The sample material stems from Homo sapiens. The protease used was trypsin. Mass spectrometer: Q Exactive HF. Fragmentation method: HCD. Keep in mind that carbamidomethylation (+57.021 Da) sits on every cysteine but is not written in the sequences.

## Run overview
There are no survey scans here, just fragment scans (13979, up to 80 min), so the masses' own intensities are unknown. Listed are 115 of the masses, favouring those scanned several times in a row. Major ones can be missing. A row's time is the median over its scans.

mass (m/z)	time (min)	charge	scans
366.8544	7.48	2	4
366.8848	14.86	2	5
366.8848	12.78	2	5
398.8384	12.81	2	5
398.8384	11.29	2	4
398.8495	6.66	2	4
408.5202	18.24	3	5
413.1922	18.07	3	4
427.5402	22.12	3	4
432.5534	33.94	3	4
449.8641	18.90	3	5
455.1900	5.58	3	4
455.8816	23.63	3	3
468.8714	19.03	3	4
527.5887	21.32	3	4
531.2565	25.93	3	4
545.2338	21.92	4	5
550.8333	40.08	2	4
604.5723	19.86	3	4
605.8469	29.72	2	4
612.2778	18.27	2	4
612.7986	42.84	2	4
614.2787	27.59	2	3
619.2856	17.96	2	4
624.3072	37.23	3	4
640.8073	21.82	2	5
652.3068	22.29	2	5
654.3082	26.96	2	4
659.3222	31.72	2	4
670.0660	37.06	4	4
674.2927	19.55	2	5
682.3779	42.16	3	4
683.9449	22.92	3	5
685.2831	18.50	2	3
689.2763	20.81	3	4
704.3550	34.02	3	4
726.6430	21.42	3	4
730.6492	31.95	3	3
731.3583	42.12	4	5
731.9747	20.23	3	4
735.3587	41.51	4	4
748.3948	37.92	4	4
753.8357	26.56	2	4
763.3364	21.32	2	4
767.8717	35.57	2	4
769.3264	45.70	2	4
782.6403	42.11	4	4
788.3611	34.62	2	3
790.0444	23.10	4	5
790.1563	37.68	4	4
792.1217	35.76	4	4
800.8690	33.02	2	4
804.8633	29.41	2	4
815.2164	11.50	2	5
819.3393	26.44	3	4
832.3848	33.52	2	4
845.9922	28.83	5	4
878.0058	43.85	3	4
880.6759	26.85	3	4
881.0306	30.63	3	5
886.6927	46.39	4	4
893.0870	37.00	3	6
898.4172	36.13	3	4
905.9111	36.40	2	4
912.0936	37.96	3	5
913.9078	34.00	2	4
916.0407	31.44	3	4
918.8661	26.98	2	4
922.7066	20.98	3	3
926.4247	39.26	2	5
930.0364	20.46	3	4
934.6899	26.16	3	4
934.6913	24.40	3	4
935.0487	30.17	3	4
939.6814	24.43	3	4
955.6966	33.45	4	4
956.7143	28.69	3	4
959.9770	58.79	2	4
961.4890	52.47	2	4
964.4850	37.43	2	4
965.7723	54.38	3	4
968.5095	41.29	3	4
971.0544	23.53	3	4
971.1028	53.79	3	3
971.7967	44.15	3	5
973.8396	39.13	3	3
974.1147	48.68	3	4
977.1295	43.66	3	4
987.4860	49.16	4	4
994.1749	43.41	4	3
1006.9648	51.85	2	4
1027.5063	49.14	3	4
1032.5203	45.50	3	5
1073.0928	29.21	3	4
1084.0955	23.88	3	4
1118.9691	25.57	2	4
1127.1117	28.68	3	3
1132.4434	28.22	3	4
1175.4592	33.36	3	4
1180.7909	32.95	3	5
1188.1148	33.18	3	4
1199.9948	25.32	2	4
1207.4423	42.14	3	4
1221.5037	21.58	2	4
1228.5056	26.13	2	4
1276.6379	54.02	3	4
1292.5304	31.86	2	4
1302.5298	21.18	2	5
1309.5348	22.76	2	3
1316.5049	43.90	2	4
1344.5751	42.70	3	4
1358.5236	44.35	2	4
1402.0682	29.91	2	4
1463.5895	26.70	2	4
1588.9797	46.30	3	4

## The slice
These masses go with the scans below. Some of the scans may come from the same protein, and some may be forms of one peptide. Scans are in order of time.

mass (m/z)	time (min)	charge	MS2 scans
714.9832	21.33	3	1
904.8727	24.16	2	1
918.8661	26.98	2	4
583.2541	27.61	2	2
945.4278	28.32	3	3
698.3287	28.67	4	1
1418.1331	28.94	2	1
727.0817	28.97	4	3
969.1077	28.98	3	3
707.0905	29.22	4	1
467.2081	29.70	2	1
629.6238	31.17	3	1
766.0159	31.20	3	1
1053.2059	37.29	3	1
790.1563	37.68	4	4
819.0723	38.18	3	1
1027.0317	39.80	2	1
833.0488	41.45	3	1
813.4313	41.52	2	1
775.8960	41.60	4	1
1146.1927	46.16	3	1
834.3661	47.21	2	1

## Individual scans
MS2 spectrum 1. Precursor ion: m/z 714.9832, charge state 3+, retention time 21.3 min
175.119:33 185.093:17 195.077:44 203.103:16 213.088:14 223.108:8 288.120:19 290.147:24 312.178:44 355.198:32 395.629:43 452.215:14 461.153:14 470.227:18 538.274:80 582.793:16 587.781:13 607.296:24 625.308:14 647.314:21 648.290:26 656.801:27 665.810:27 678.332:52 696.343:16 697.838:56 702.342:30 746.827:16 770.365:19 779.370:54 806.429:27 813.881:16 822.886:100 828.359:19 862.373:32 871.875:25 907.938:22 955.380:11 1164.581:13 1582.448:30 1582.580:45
Marked peaks: y1 +R 175.119; y2 +H 312.178; y4 +PE 538.274; y12 2+ 746.827; y13 2+ +Y 828.359; y14 2+ +S 871.875; b3 +ETG 288.120; y5-H3PO4 607.296; y6-H3PO4 678.332; y7-H3PO4 806.429; y10-H3PO4 1164.581; y10-H3PO4 2+ 582.793; y11-H3PO4 2+ 647.314; y12-H3PO4 2+ 697.838; y13-H3PO4 2+ 779.370; y14-H3PO4 2+ 822.886; y16-H3PO4 2+ 907.938; b2-H2O 213.088; b5-H2O 470.227; a2 203.103; internal TEDD 461.153
Peptide candidates:
1. ETGLSYTEDDKKAS(+79.97)PEHR (confident, 99%)
From: Origin recognition complex subunit 1 (ORC1, Q13415)

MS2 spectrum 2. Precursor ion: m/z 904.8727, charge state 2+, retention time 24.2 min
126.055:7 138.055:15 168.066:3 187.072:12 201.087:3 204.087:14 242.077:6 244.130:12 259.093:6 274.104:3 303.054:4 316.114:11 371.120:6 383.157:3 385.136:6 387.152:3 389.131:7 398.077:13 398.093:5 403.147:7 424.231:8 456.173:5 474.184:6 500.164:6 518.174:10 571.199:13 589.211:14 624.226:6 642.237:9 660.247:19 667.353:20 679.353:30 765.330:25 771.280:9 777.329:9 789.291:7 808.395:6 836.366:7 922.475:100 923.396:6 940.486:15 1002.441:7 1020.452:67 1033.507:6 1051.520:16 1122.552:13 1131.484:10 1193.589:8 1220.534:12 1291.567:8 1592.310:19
Marked peaks: y2 +PQ 244.130; y6 765.330; y7 +A 836.366; y8 +S 923.396; y9 +P 1020.452; y11 +AE 1220.534; y12 +A 1291.567; b4 389.131; b5 +E 518.174; b6 +A 589.211; b7 +A 660.247; b8 +E 789.291; y6-H3PO4 667.353; y9-H3PO4 922.475; y9-H2O 1002.441; y10-H3PO4 1051.520; y10-H2O 1131.484; y11-H3PO4 1122.552; y12-H3PO4 1193.589; b3-H2O 242.077; b4-H2O 371.120; b5-H2O 500.164; b6-H2O 571.199; b7-H2O 642.237; b8-H2O 771.280; internal GE 187.072; internal EA 201.087; internal EE 259.093; internal SGE 274.104; internal GEE 316.114; internal GEEA 387.152; internal SGEE 403.147
Peptide candidates:
1. DSGEEAAEPSAPSRT(+79.97)PQ (likely, 75%)
2. DSGEEAAEPSAPS(+79.97)RTPQ (unlikely, 20%)
The fragments leave the site open.
From: Nuclear factor NF-kappa-B p100 subunit (NFKB2, Q00653)

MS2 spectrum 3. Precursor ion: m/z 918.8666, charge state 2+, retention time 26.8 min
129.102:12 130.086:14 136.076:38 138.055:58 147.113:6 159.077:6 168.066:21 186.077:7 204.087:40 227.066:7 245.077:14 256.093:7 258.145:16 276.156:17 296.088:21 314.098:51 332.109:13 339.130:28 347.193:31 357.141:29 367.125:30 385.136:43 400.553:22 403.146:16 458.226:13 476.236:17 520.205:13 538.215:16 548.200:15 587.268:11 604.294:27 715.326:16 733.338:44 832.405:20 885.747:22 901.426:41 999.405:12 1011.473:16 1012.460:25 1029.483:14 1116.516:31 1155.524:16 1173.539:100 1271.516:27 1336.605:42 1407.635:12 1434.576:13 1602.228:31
Marked peaks: y1 +K 147.113; y2 +E 276.156; y3 +A 347.193; y4 +E 476.236; y5 +Q 604.294; y6 +E 733.338; y7 +V 832.405; y8 +S(+79.97) 999.405; y11 +GSQ 1271.516; y12 +Y 1434.576; b2 +ED 245.077; b3 +S 332.109; b4 +A 403.146; y1-H2O 129.102; y1-NH3 130.086; y2-H2O 258.145; y4-H2O 458.226; y5-NH3 587.268; y6-H2O 715.326; y8-H3PO4 901.426; y9-H3PO4 1029.483; y10-H3PO4 1116.516; y11-H3PO4 1173.539; y12-H3PO4 1336.605; y13-H3PO4 1407.635; b2-H2O 227.066; b3-H2O 314.098; b4-H2O 385.136; b5-H2O 548.200; internal SA 159.077; immonium Y 136.076
Peptide candidates:
1. EDSAYGSQS(+79.97)VEQEAEK (confident, 99%)
From: Nuclear factor NF-kappa-B p100 subunit (NFKB2, Q00653)

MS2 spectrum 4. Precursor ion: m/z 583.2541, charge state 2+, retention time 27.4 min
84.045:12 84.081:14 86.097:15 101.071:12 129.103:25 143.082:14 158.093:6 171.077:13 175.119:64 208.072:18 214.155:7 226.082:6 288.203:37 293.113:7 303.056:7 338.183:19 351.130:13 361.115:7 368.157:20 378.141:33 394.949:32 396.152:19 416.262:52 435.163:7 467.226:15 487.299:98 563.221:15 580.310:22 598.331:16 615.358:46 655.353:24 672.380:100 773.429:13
Marked peaks: y1 +R 175.119; y2 +I 288.203; y3 +Q 416.262; y4 +A 487.299; y5 +Q 615.358; y6 +G 672.380; y7 +T 773.429; b2 +(-17.03)-QN 226.082; y1-NH3 158.093; y5-NH3 598.331; y6-NH3 655.353; b2-H2O 208.072; b4-H3PO4 396.152; a1 84.045; immonium L/I 86.097; immonium Q 101.071
Peptide candidates:
1. (-17.03)-QNS(+79.97)TGQAQIR (confident, 99%)
From: Ras GTPase-activating protein nGAP (RASAL2, Q9UJF2)

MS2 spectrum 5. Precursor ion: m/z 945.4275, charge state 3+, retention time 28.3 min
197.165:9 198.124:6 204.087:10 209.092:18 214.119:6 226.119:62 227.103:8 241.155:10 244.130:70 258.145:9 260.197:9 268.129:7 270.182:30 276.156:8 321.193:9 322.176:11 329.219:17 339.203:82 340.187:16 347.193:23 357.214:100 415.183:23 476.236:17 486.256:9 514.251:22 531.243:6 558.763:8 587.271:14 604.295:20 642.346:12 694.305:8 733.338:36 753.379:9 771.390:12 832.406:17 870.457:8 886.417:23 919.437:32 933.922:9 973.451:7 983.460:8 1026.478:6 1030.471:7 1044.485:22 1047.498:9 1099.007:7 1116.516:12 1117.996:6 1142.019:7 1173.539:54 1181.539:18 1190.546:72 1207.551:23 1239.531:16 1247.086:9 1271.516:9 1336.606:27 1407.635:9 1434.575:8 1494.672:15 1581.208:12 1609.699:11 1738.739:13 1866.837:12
Against scan 3, this peptide measures about 997.54 Da heavier. The peaks in common include that scan's y2, y3, y4, y5, y6, y7, y11 and y12.
Marked peaks: y2 +EK 276.156; y3 +A 347.193; y4 +E 476.236; y5 +Q 604.295; y6 +E 733.338; y7 +V 832.406; y8 +S 919.437; y9 +Q 1047.498; y11 +GS(+79.97) 1271.516; y12 +Y 1434.575; y22 2+ 1239.531; b2 +DK 244.130; b3 +L 357.214; b6 +PST 642.346; b7 +E 771.390; b8 +V 870.457; y2-H2O 258.145; y5-NH3 587.271; y9-NH3 1030.471; y10-H3PO4 1116.516; y10-H3PO4 2+ 558.763; y11-H3PO4 1173.539; y12-H3PO4 1336.606; y13-H3PO4 1407.635; y14-H3PO4 1494.672; y15-H3PO4 1609.699; y16-H3PO4 1738.739; y17-H3PO4 1866.837; y17-H3PO4 2+ 933.922; y18-H3PO4 2+ 983.460; y21-H3PO4 2+ 1142.019; y22-H3PO4 2+ 1190.546; y23-H3PO4 2+ 1247.086; b2-H2O 226.119; b2-NH3 227.103; b3-H2O 339.203; b3-NH3 340.187; b7-H2O 753.379; a3 329.219; internal PSTE 415.183; internal EVKE 486.256; internal PSTEV 514.251
Peptide candidates:
1. DKLPSTEVKEDSAYGS(+79.97)QSVEQEAEK (confident, 99%)
From: a variant or close relative of Nuclear factor NF-kappa-B p100 subunit (NFKB2, Q00653)

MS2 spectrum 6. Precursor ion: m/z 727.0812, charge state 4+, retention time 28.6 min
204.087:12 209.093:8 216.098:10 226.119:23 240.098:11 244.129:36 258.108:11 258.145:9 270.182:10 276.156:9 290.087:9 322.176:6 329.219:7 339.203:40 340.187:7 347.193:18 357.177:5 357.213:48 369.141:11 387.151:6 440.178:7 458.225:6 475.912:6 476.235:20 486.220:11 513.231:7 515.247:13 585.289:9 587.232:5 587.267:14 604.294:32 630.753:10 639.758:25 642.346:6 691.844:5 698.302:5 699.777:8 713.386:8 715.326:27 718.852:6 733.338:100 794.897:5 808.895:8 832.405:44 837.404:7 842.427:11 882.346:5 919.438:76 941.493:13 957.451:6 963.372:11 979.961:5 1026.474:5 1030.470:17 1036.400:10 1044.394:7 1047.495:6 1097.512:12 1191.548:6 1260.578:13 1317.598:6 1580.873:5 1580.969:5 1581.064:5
Against scan 3, this peptide measures about 1068.58 Da heavier. Shared peaks include that scan's y2, y3, y4, y5, y6 and y7.
Marked peaks: y2 +EK 276.156; y3 +A 347.193; y4 +E 476.235; y5 +Q 604.294; y6 +E 733.338; y7 +V 832.405; y8 +S 919.438; y9 +Q 1047.495; y11 +GS 1191.548; b2 +DK 244.129; b3 +L 357.213; b6 +PST 642.346; b7 +A 713.386; b8 +E 842.427; b9 +V 941.493; y2-H2O 258.145; y4-H2O 458.225; y5-NH3 587.267; y6-H2O 715.326; y9-NH3 1030.470; y9-H2O 2+ 515.247; b2-H2O 226.119; b3-H2O 339.203; b3-NH3 340.187; b13-H3PO4 2+ 691.844; b15-H3PO4 2+ 808.895; b16-H3PO4 2+ 837.404; a3 329.219; internal SQ 216.098; internal EQ-H2O 240.098; internal EQ 258.108; internal VEQ 357.177; internal EQE-H2O 369.141; internal EQE 387.151; internal VEQE 486.220; internal PSTAEV 585.289
Peptide candidates:
1. DKLPSTAEVKEDS(+79.97)AYGSQSVEQEAEK (confident, 99%)
From: Nuclear factor NF-kappa-B p100 subunit (NFKB2, Q00653)

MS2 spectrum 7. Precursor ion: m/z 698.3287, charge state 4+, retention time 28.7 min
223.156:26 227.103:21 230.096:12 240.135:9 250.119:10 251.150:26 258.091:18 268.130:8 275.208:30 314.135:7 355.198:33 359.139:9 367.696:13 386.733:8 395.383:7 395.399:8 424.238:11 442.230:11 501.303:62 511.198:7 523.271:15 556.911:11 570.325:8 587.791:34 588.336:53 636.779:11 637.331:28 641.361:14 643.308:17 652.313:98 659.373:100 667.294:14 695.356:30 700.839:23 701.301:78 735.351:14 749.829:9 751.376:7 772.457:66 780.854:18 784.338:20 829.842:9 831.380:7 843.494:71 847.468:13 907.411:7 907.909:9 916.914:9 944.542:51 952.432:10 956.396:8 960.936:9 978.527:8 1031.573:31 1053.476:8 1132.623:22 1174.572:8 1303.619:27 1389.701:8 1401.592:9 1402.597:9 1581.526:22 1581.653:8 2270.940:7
Marked peaks: y2 +KK 275.208; y4 +PE 501.303; y5 +S 588.336; y6 +A 659.373; y7 +I 772.457; y7 2+ 386.733; y8 +A 843.494; y9 +T 944.542; y10 +S 1031.573; y11 +T 1132.623; y13 +PC 1389.701; y13 2+ 695.356; b2 +HI 251.150; b5 +KEE 637.331; b6 2+ +P 367.696; b7 +L 847.468; b7 2+ 424.238; b10 2+ +S(+79.97)EE 636.779; b11 +E 1401.592; b11 2+ 701.301; b12 2+ +P 749.829; b13 2+ +C 829.842; y5-H2O 570.325; y6-H2O 641.361; b9-H3PO4 2+ 523.271; b10-H3PO4 1174.572; b10-H3PO4 2+ 587.791; b11-H3PO4 1303.619; b11-H3PO4 2+ 652.313; b12-H3PO4 2+ 700.839; b13-H3PO4 2+ 780.854; b14-H3PO4 2+ 831.380; b17-H3PO4 2+ 960.936; a2 223.156; internal EP 227.103; internal PC-CO 230.096; internal PC 258.091; internal SPE 314.135; internal PEK 355.198; internal PCT 359.139; internal SPEK 442.230; b11 13C 1402.597
Peptide candidates:
1. HIKEEPLS(+79.97)EEEPCTSTAIASPEKK (confident, 99%)
From: Nucleolar protein 58 (NOP58, Q9Y2X3)

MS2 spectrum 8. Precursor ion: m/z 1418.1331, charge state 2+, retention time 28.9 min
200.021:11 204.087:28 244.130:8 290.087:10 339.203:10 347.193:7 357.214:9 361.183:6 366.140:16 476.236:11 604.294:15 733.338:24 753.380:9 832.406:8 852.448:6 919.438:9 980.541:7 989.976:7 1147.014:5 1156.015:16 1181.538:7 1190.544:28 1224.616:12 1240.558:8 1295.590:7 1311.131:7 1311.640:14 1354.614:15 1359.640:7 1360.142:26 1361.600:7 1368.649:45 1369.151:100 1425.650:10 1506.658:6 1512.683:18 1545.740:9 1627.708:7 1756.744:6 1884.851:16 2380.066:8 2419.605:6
Marked peaks: y3 +AEK 347.193; y4 +E 476.236; y5 +Q 604.294; y6 +E 733.338; y7 +V 832.406; y8 +S 919.438; y12 1354.614; y13 +A 1425.650; y14 +S 1512.683; y15 +D 1627.708; y16 +E 1756.744; y17 +K 1884.851; b2 +DK 244.130; b3 +L 357.214; y22-H3PO4 2380.066; y24-H3PO4 2+ 1311.131; b3-H2O 339.203; b7-H3PO4 753.380; b8-H3PO4 852.448; b9-H3PO4 980.541; b10-NH3 1190.544; b11-H3PO4 1224.616; b12-H3PO4 1311.640; b14-H3PO4 1545.740; b24-H3PO4 2+ 1295.590; p-H3PO4 2+ 1368.649; p-H3PO4 2+ 13C 1369.151
Peptide candidates:
1. DKLPS(+79.97)TEVKEDSAYGSQSVEQEAEK with an M+1 precursor (likely, 75%)
2. DKLPST(+79.97)EVKEDSAYGSQSVEQEAEK with an M+1 precursor (unlikely, 25%)
The fragments leave the site open.
From: a variant or close relative of Nuclear factor NF-kappa-B p100 subunit (NFKB2, Q00653)

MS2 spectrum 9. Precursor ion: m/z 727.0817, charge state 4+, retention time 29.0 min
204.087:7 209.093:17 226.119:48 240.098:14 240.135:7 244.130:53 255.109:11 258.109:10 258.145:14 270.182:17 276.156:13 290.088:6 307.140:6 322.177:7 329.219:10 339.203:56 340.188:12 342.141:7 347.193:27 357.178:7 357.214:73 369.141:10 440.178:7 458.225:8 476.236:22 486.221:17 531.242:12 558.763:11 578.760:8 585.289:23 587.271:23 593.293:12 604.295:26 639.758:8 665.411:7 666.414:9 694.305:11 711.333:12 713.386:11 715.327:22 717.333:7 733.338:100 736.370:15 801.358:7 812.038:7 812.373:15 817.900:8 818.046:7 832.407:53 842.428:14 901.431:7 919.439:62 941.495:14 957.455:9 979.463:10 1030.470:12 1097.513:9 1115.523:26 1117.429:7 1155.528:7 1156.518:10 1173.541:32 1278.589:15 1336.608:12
The same precursor as scan 6 and at about the same time. A modification may sit on another residue here, which would move the fragments between the two sites. Shared peaks include scan 6's b9, y2, y3, y4, y5, y6, y7 and y8.
Marked peaks: y2 +EK 276.156; y3 +A 347.193; y4 +E 476.236; y5 +Q 604.295; y6 +E 733.338; y7 +V 832.407; y8 +S 919.439; b2 +DK 244.130; b3 +L 357.214; b7 713.386; b8 +E 842.428; b9 +V 941.495; b14 2+ 736.370; b15 2+ +Y 817.900; y2-H2O 258.145; y4-H2O 458.225; y5-NH3 587.271; y6-H2O 715.327; y8-H2O 901.431; y9-NH3 1030.470; y10-H3PO4 2+ 558.763; y11-H3PO4 1173.541; y12-H3PO4 1336.608; b2-H2O 226.119; b3-H2O 339.203; b3-NH3 340.188; a3 329.219; internal EQ-H2O 240.098; internal EQ 258.109; internal VEQ 357.178; internal VEQE 486.221; internal PSTAEV 585.289
Peptide candidates:
1. DKLPSTAEVKEDSAYGS(+79.97)QSVEQEAEK (confident, 98%)
From: Nuclear factor NF-kappa-B p100 subunit (NFKB2, Q00653)

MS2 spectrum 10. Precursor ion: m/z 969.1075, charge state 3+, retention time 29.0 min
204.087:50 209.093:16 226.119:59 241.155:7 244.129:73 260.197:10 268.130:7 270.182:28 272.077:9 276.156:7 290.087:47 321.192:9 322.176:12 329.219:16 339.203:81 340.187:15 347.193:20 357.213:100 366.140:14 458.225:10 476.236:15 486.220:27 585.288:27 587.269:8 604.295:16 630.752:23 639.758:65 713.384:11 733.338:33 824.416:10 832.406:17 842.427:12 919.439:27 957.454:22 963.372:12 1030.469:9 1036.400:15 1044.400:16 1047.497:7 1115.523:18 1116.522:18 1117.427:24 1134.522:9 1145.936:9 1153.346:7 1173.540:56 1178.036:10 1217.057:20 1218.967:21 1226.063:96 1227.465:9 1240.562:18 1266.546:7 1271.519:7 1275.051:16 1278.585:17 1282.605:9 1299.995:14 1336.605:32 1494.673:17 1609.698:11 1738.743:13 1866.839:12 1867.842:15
The same neutral mass as scan 9, at another charge and at about the same time. Recurring here: that scan's b8, y2, y3, y4, y5, y6, y7 and y8.
Marked peaks: y2 +EK 276.156; y3 +A 347.193; y4 +E 476.236; y5 +Q 604.295; y6 +E 733.338; y7 +V 832.406; y8 +S 919.439; y9 +Q 1047.497; y11 +GS(+79.97) 1271.519; y23 2+ 1275.051; b2 +DK 244.129; b3 +L 357.213; b7 713.384; b8 +E 842.427; y4-H2O 458.225; y5-NH3 587.269; y9-NH3 1030.469; y10-H3PO4 1116.522; y11-H3PO4 1173.540; y12-H3PO4 1336.605; y14-H3PO4 1494.673; y15-H3PO4 1609.698; y16-H3PO4 1738.743; y17-H3PO4 1866.839; y23-H3PO4 2+ 1226.063; y23-NH3 2+ 1266.546; y24-H3PO4 2+ 1282.605; b2-H2O 226.119; b3-H2O 339.203; b3-NH3 340.187; b8-H2O 824.416; a3 329.219; internal VEQE 486.220; internal PSTAEV 585.288; y17-H3PO4 13C 1867.842
Peptide candidates:
1. DKLPSTAEVKEDSAYGS(+79.97)QSVEQEAEK (confident, 98%)
From: Nuclear factor NF-kappa-B p100 subunit (NFKB2, Q00653)

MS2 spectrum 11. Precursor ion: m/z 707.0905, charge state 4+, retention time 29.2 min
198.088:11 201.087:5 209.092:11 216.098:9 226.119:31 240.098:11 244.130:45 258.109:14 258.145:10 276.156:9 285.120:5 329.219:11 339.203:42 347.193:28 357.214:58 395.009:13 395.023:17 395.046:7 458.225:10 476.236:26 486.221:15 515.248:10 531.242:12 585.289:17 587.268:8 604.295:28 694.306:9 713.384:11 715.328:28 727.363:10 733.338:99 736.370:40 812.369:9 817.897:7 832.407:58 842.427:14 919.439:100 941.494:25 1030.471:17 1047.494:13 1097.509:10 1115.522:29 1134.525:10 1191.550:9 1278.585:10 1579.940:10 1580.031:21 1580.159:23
Relative to scan 6, the neutral mass is about 79.96 Da lighter. Recurring here: scan 6's y3, y4, y5, y6, y7, y8, y9 and y11.
Marked peaks: y2 +EK 276.156; y3 +A 347.193; y4 +E 476.236; y5 +Q 604.295; y6 +E 733.338; y7 +V 832.407; y8 +S 919.439; y9 +Q 1047.494; y10 +S 1134.525; y11 +G 1191.550; b2 +DK 244.130; b3 +L 357.214; b7 713.384; b8 +E 842.427; b9 +V 941.494; b14 2+ 736.370; b15 2+ +Y 817.897; y2-H2O 258.145; y4-H2O 458.225; y5-NH3 587.268; y6-H2O 715.328; y9-NH3 1030.471; y9-H2O 2+ 515.248; b2-H2O 226.119; b3-H2O 339.203; b14-H2O 2+ 727.363; a3 329.219; internal SQ-H2O 198.088; internal AE 201.087; internal SQ 216.098; internal EQ-H2O 240.098; internal EQ 258.109; internal VEQE 486.221; internal PSTAEV 585.289
Peptide candidates:
1. DKLPSTAEVKEDSAYGSQSVEQEAEK (confident, 99%)
From: Nuclear factor NF-kappa-B p100 subunit (NFKB2, Q00653)

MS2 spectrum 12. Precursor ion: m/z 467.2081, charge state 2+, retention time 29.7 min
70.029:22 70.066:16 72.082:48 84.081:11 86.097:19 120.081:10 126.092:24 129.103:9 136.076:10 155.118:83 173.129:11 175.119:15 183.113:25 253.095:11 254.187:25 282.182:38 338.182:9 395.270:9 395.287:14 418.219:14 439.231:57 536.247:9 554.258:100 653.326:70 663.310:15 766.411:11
Marked peaks: y1 +R 175.119; y2 +Y 338.182; y3 +T 439.231; y4 +D 554.258; y5 +V 653.326; y6 +L 766.411; y4-H2O 536.247; b2-H3PO4 183.113; b3-H3PO4 282.182; a2 253.095; p-H3PO4 2+ 418.219; immonium V 72.082; immonium L/I 86.097; immonium Y 136.076
Peptide candidates:
1. S(+79.97)LVDTYR (confident, 99%)
From: Nuclear factor NF-kappa-B p100 subunit (NFKB2, Q00653)

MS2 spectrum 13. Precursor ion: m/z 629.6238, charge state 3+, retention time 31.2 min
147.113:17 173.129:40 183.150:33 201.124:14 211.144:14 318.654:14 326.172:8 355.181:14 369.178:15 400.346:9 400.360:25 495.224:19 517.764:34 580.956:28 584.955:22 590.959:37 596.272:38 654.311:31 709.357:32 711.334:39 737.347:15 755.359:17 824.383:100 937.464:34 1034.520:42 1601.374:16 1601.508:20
Marked peaks: y1 +K 147.113; y4 +CST 495.224; y5 +T 596.272; y6 +L 709.357; y6 2+ 355.181; y7 +D 824.383; y8 +L 937.464; y9 +P 1034.520; y9 2+ 517.764; b6-H3PO4 654.311; b7-H3PO4 755.359; internal PL-CO 183.150; internal PL 211.144; internal PLD 326.172
Peptide candidates:
1. S(+79.97)SFRGHTPLDLTCSTK (possible, 60%)
2. SS(+79.97)FRGHTPLDLTCSTK (unlikely, 35%)
The fragments leave the site open.
From: Nuclear factor NF-kappa-B p100 subunit (NFKB2, Q00653)

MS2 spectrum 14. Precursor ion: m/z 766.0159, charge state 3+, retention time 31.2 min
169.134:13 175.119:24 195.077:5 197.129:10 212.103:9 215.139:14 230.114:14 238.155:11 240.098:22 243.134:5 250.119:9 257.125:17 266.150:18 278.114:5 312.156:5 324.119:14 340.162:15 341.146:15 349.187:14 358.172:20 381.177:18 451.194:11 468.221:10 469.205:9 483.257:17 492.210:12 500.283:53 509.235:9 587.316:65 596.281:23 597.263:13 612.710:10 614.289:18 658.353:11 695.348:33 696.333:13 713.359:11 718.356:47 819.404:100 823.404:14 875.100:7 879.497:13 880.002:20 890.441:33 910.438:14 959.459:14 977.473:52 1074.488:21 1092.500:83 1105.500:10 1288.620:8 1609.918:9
Marked peaks: y1 +R 175.119; y4 +PVE 500.283; y5 +S 587.316; y6 +M 718.356; y7 +T 819.404; y8 +A 890.441; y9 +S 977.473; y10 +D 1092.500; y12 +PV 1288.620; b2 +QQ 257.125; b3 +T 358.172; b5 +QQ 614.289; b6 +V 713.359; y4-NH3 483.257; y9-H2O 959.459; y10-H2O 1074.488; b2-NH3 240.098; b3-H2O 340.162; b3-NH3 341.146; b4-H2O 468.221; b4-NH3 469.205; b5-NH3 597.263; b6-H2O 695.348; b6-NH3 696.333; b7-H2O 823.404; b8-H3PO4 910.438; internal PV-CO 169.134; internal PV 197.129; internal QT-H2O 212.103; internal QT 230.114; internal PVD 312.156
Peptide candidates:
1. QQTQQVQS(+79.97)PVDSATMSPVER (confident, 98%)
From: Ras GTPase-activating protein nGAP (RASAL2, Q9UJF2)

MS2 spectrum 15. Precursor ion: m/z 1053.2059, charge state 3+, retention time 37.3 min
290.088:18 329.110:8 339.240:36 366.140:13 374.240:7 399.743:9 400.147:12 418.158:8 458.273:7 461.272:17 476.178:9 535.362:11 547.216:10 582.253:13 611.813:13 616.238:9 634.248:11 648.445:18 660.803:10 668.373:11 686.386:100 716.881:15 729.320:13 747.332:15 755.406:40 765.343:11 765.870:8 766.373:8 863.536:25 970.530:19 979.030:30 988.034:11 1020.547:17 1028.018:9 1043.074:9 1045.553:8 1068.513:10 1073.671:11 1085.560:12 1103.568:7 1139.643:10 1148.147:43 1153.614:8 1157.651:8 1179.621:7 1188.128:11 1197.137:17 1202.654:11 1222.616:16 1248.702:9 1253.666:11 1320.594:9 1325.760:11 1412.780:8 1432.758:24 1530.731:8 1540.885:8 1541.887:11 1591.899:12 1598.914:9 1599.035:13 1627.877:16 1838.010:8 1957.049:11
Marked peaks: y3 +NLK 374.240; y4 +S 461.272; y7 +PGA 686.386; y10 +SKS(+79.97) 1068.513; y12 +HD 1320.594; y12 2+ 660.803; y14 +PI 1530.731; y14 2+ 765.870; y19 2+ 1028.018; y22 2+ +PLK 1197.137; y23 2+ +L 1253.666; b5 418.158; b8 +FSL 765.343; b11 +PLK 1103.568; b14 +PVI 1412.780; b16 +SQ 1627.877; b18 +PI 1838.010; b19 2+ +H 988.034; b20 2+ +D 1045.553; y7-H2O 668.373; y8-H3PO4 755.406; y10-H3PO4 970.530; y12-H3PO4 1222.616; y12-H3PO4 2+ 611.813; y14-H3PO4 1432.758; y14-H3PO4 2+ 716.881; y20-H3PO4 2+ 1043.074; y22-H3PO4 2+ 1148.147; y22-H2O 2+ 1188.128; b5-H2O 400.147; b6-H2O 547.216; b7-H2O 634.248; b8-H2O 747.332; b11-H2O 1085.560; b19-H2O 1957.049; b19-H2O 2+ 979.030; p-H3PO4 3+ 1020.547; internal PLK 339.240; internal PLKPV 535.362; internal PLKPVI 648.445; y14 2+ 13C 766.373
Peptide candidates:
1. ASDGSFSLPLKPVISQPIHDSKS(+79.97)PGASNLK (probable, 85%)
2. none of these (unlikely, 15%)
From: Nuclear factor NF-kappa-B p100 subunit (NFKB2, Q00653)

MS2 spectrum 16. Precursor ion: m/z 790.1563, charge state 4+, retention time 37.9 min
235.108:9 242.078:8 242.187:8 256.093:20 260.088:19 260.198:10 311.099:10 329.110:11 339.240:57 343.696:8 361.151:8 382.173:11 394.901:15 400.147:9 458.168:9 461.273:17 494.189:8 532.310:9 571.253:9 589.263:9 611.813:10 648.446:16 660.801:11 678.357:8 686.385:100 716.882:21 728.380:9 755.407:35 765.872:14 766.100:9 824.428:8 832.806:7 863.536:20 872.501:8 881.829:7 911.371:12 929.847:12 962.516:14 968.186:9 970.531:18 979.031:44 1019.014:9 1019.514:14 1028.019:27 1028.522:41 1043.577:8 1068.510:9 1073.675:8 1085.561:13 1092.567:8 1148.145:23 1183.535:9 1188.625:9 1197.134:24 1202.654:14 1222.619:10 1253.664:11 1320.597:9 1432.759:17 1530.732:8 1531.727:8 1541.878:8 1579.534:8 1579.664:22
Same neutral mass as scan 15, at another charge. Recurring here: scan 15's y7, y10, y12, y12 2+, y14, y14 2+, y19 2+ and y22 2+.
Marked peaks: y2 +LK 260.198; y4 +SN 461.273; y5 +A 532.310; y7 +PG 686.385; y7 2+ 343.696; y10 +SKS(+79.97) 1068.510; y11 +D 1183.535; y12 +H 1320.597; y12 2+ 660.801; y14 +PI 1530.732; y14 2+ 765.872; y19 2+ 1028.019; y20 3+ +K 728.380; y22 2+ +PL 1197.134; y2-H2O 242.187; y8-H3PO4 755.407; y10-H3PO4 970.531; y12-H3PO4 1222.619; y12-H3PO4 2+ 611.813; y14-H3PO4 1432.759; y14-H3PO4 2+ 716.882; y16-H3PO4 2+ 824.428; y19-H2O 2+ 1019.014; y19-NH3 2+ 1019.514; y22-H3PO4 2+ 1148.145; y22-NH3 2+ 1188.625; b3-H2O 256.093; b5-H2O 400.147; b11-H2O 1085.561; b19-H2O 2+ 979.031; internal SF 235.108; internal SDG-H2O 242.078; internal SDG 260.088; internal PLK 339.240; internal PLKPVI 648.446; internal PIHDSK 678.357; y19 2+ 13C 1028.522; y14 13C 1531.727
Peptide candidates:
1. ASDGSFSLPLKPVISQPIHDSKS(+79.97)PGASNLK (probable, 85%)
2. none of these (unlikely, 15%)
From: Nuclear factor NF-kappa-B p100 subunit (NFKB2, Q00653)

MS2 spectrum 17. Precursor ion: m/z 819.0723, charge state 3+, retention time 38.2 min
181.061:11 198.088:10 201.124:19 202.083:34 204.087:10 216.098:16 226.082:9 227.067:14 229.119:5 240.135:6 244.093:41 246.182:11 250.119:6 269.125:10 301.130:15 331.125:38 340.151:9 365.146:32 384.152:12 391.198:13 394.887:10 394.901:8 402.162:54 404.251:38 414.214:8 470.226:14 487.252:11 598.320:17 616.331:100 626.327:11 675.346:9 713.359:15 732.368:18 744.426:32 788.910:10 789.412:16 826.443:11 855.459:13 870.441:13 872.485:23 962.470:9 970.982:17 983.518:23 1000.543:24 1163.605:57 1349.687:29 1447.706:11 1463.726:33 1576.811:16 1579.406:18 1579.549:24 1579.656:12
Marked peaks: y2 +VK 246.182; y4 +GT 404.251; y6 +PD 616.331; y7 +K 744.426; y8 +Q 872.485; y9 +Q 1000.543; y10 +Y 1163.605; y11 +W 1349.687; y11 2+ 675.346; y12 +N 1463.726; y12 2+ 732.368; y13 +L 1576.811; y13 2+ 788.910; y14 2+ +Y 870.441; y16 2+ +SN 970.982; b4 402.162; y6-H2O 598.320; y8-NH3 855.459; y9-NH3 983.518; y16-NH3 2+ 962.470; b3-H2O 269.125; b4-H2O 384.152; internal SQ-H2O 198.088; internal IS 201.124; internal SN 202.083; internal SQ 216.098; internal DI 229.119; internal QD 244.093; internal NW 301.130; internal SQD 331.125; internal SNY 365.146; internal NYL 391.198; internal LNW 414.214; internal PDGTV 470.226; y13 2+ 13C 789.412
Peptide candidates:
1. ASQDISNYLNWYQQKPDGTVK (confident, 99%)

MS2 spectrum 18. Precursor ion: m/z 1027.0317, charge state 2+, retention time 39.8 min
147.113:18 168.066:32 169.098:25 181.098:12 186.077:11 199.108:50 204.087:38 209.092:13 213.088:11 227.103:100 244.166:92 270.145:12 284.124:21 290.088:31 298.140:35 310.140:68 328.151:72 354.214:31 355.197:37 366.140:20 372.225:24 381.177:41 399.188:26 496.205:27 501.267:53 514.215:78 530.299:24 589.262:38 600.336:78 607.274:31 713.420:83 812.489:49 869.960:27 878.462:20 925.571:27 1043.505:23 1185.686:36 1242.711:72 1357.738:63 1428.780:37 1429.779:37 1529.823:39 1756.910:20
Marked peaks: y1 +K 147.113; y2 +P 244.166; y3 +Q 372.225; y4 +E 501.267; y5 +V 600.336; y6 +I 713.420; y7 +V 812.489; y8 +L 925.571; y10 +PY 1185.686; y11 +G 1242.711; y12 +D 1357.738; y13 +A 1428.780; y14 +T 1529.823; y16 2+ +PE 878.462; b2 +EP 227.103; b3 +A 298.140; y3-H2O 354.214; y3-NH3 355.197; b2-H2O 209.092; b6-H2O 607.274; a2 199.108; a3 270.145; internal PA 169.098; internal PET-H2O 310.140; internal PET 328.151; internal APET 399.188; internal PETAD 514.215; y13 13C 1429.779
Peptide candidates:
1. EPAPETADGPYLVIVEQPK (confident, 99%)
From: Nuclear factor NF-kappa-B p100 subunit (NFKB2, Q00653)

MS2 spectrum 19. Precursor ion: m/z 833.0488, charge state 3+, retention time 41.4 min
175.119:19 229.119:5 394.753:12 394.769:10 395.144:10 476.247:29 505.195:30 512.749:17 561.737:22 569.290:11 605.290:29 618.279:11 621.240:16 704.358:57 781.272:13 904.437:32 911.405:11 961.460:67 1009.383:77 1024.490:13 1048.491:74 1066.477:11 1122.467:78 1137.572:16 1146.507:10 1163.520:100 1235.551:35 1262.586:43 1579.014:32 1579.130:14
Marked peaks: y1 +R 175.119; y4 +ATE 476.247; y5 +E 605.290; y6 +V 704.358; y8 +AE 904.437; y9 +G 961.460; y10 +S 1048.491; y11 +D 1163.520; y12 +V 1262.586; b3 +ARS(+79.97) 395.144; b5 +PE 621.240; b6 +C 781.272; b8 +LD 1009.383; b8 2+ 505.195; b9 +L 1122.467; b9 2+ 561.737; b10 +L 1235.551; b10 2+ 618.279; b8-H3PO4 911.405; b9-H3PO4 1024.490; b9-H3PO4 2+ 512.749; b10-H3PO4 1137.572; b10-H3PO4 2+ 569.290; internal LD 229.119
Peptide candidates:
1. ARS(+79.97)PECLDLLVDSGAEVEATER (confident, 99%)
From: Nuclear factor NF-kappa-B p100 subunit (NFKB2, Q00653)

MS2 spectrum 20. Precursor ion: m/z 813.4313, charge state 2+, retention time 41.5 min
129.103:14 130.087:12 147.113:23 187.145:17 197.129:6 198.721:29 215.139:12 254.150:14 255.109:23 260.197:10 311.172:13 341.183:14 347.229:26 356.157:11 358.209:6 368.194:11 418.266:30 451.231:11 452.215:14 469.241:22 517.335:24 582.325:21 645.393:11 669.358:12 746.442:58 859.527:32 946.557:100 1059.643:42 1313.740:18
Marked peaks: y1 +K 147.113; y2 +I 260.197; y3 +S 347.229; y4 +A 418.266; y5 +V 517.335; y6 +Q 645.393; y7 +T 746.442; y8 +I 859.527; y9 +S 946.557; y10 +L 1059.643; b2 +LT 215.139; y1-H2O 129.103; y1-NH3 130.087; y13-H3PO4 1313.740; b2-H2O 197.129; b3-H2O 254.150; b4-H3PO4 341.183; b5-H3PO4 469.241; b6-H3PO4 582.325; b7-H3PO4 669.358; a2 187.145
Peptide candidates:
1. LTGS(+79.97)QLSITQVASIK (probable, 95%)
From: Ras GTPase-activating protein nGAP (RASAL2, Q9UJF2)

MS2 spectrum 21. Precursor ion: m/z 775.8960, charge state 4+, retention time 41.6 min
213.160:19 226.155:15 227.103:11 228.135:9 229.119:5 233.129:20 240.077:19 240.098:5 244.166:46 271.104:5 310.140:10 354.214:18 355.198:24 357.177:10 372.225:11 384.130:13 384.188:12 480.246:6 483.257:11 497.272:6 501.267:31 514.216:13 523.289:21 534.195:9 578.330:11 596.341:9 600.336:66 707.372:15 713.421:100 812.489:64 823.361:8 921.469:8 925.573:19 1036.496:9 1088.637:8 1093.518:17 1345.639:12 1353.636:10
Relative to scan 18, this peptide measures about 1047.51 Da heavier. The peaks in common include scan 18's y2, y3, y4, y5, y6, y7 and y8. Shifted by that mass: that scan's b3 to 1345.639 (b12 here).
Marked peaks: y2 +PK 244.166; y3 +Q 372.225; y4 +E 501.267; y5 +V 600.336; y6 +I 713.421; y7 +V 812.489; y8 +L 925.573; y9 +Y 1088.637; b2 +LN 228.135; b7 823.361; b12 1345.639; y2-H2O 226.155; y3-H2O 354.214; y3-NH3 355.198; y4-H2O 483.257; b4-H3PO4 384.188; b5-H3PO4 497.272; b6-H3PO4 596.341; internal IV 213.160; internal EP 227.103; internal VE 229.119; internal VEQ 357.177; internal PETAD 514.216; internal PKEPA 523.289
Peptide candidates:
1. LNSS(+79.97)IVEPKEPAPETADGPYLVIVEQPK (possible, 55%)
2. LNS(+79.97)SIVEPKEPAPETADGPYLVIVEQPK (possible, 45%)
The fragments leave the site open.
From: Nuclear factor NF-kappa-B p100 subunit (NFKB2, Q00653)

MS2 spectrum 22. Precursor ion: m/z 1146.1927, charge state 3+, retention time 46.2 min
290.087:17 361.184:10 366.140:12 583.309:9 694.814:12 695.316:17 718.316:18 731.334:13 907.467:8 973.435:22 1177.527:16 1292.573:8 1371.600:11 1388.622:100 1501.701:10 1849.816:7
Marked peaks: y3 +GER 361.184; y7 731.334; y10 +GGQ 973.435; y12 +GF 1177.527; y14 +PN 1388.622; y14 2+ 694.814; y15 +L 1501.701; y18 +SCT 1849.816; y14-NH3 1371.600; b8-H3PO4 907.467; internal PDSGLL 583.309; internal PKS(+79.97)PLD 718.316; y14 2+ 13C 695.316
Peptide candidates:
1. WTPKS(+79.97)PLDPDSGLLSCTLPNGFGGQSGPEGER (possible, 60%)
2. WT(+79.97)PKSPLDPDSGLLSCTLPNGFGGQSGPEGER (unlikely, 25%)
3. none of these (unlikely, 15%)
The fragments leave the site open.
From: Sentrin-specific protease 3 (SENP3, Q9H4L4)

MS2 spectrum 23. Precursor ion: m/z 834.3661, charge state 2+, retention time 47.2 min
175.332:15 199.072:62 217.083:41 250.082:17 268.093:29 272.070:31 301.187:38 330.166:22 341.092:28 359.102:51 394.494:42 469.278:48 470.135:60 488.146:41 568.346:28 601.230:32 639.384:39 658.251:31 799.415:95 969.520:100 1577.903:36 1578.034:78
Marked peaks: y3 +GPK 301.187; b2 +(-17.03)-QC 272.070; b3 +S 359.102; b4 +E 488.146; b5 +L 601.230; b6 +G 658.251; y5-H3PO4 469.278; y6-H3PO4 568.346; y7-H3PO4 639.384; y8-H3PO4 799.415; y10-H3PO4 969.520; b3-H2O 341.092; b4-H2O 470.135; internal SE-H2O 199.072; internal SE 217.083; internal SEL 330.166
Peptide candidates:
1. (-17.03)-QCSELGICAVS(+79.97)VGPK (confident, 99%)
From: Nuclear factor NF-kappa-B p100 subunit (NFKB2, Q00653)

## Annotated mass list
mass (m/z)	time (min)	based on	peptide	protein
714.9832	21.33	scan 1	ETGLSYTEDDKKAS(+79.97)PEHR	ORC1
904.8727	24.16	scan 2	DSGEEAAEPSAPSRT(+79.97)PQ (site uncertain)	NFKB2
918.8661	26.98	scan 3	EDSAYGSQS(+79.97)VEQEAEK	NFKB2
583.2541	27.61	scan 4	(-17.03)-QNS(+79.97)TGQAQIR	RASAL2
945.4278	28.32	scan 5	DKLPSTEVKEDSAYGS(+79.97)QSVEQEAEK	a variant or close relative of NFKB2
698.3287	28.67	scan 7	HIKEEPLS(+79.97)EEEPCTSTAIASPEKK	NOP58
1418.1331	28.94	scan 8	DKLPS(+79.97)TEVKEDSAYGSQSVEQEAEK with an M+1 precursor (site uncertain)	a variant or close relative of NFKB2
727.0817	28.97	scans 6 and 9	DKLPSTAEVKEDS(+79.97)AYGSQSVEQEAEK	NFKB2
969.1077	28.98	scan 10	DKLPSTAEVKEDSAYGS(+79.97)QSVEQEAEK	NFKB2
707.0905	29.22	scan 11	DKLPSTAEVKEDSAYGSQSVEQEAEK	NFKB2
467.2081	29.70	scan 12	S(+79.97)LVDTYR	NFKB2
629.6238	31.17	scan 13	S(+79.97)SFRGHTPLDLTCSTK (site uncertain)	NFKB2
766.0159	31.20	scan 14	QQTQQVQS(+79.97)PVDSATMSPVER	RASAL2
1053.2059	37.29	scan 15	ASDGSFSLPLKPVISQPIHDSKS(+79.97)PGASNLK	NFKB2
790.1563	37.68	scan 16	ASDGSFSLPLKPVISQPIHDSKS(+79.97)PGASNLK	NFKB2
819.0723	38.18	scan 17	ASQDISNYLNWYQQKPDGTVK	-
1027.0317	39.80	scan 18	EPAPETADGPYLVIVEQPK	NFKB2
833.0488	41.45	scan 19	ARS(+79.97)PECLDLLVDSGAEVEATER	NFKB2
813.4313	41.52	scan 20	LTGS(+79.97)QLSITQVASIK	RASAL2
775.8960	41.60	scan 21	LNSS(+79.97)IVEPKEPAPETADGPYLVIVEQPK (site uncertain)	NFKB2
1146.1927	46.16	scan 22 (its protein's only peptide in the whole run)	WTPKS(+79.97)PLDPDSGLLSCTLPNGFGGQSGPEGER (site uncertain)	SENP3 (rests on one peptide)
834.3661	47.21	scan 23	(-17.03)-QCSELGICAVS(+79.97)VGPK	NFKB2

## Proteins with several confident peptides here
- Scans 2, 3, 5, 6, 8, 9, 10, 11, 12, 13, 15, 16, 18, 19, 21 and 23: 11 peptides of Nuclear factor NF-kappa-B p100 subunit (NFKB2, Q00653) or of its close relatives.
- Scans 4, 14 and 20: 3 peptides of Ras GTPase-activating protein nGAP (RASAL2, Q9UJF2). These scans cover residues 733-747, 862-871 and 939-958 of its 1139 residues.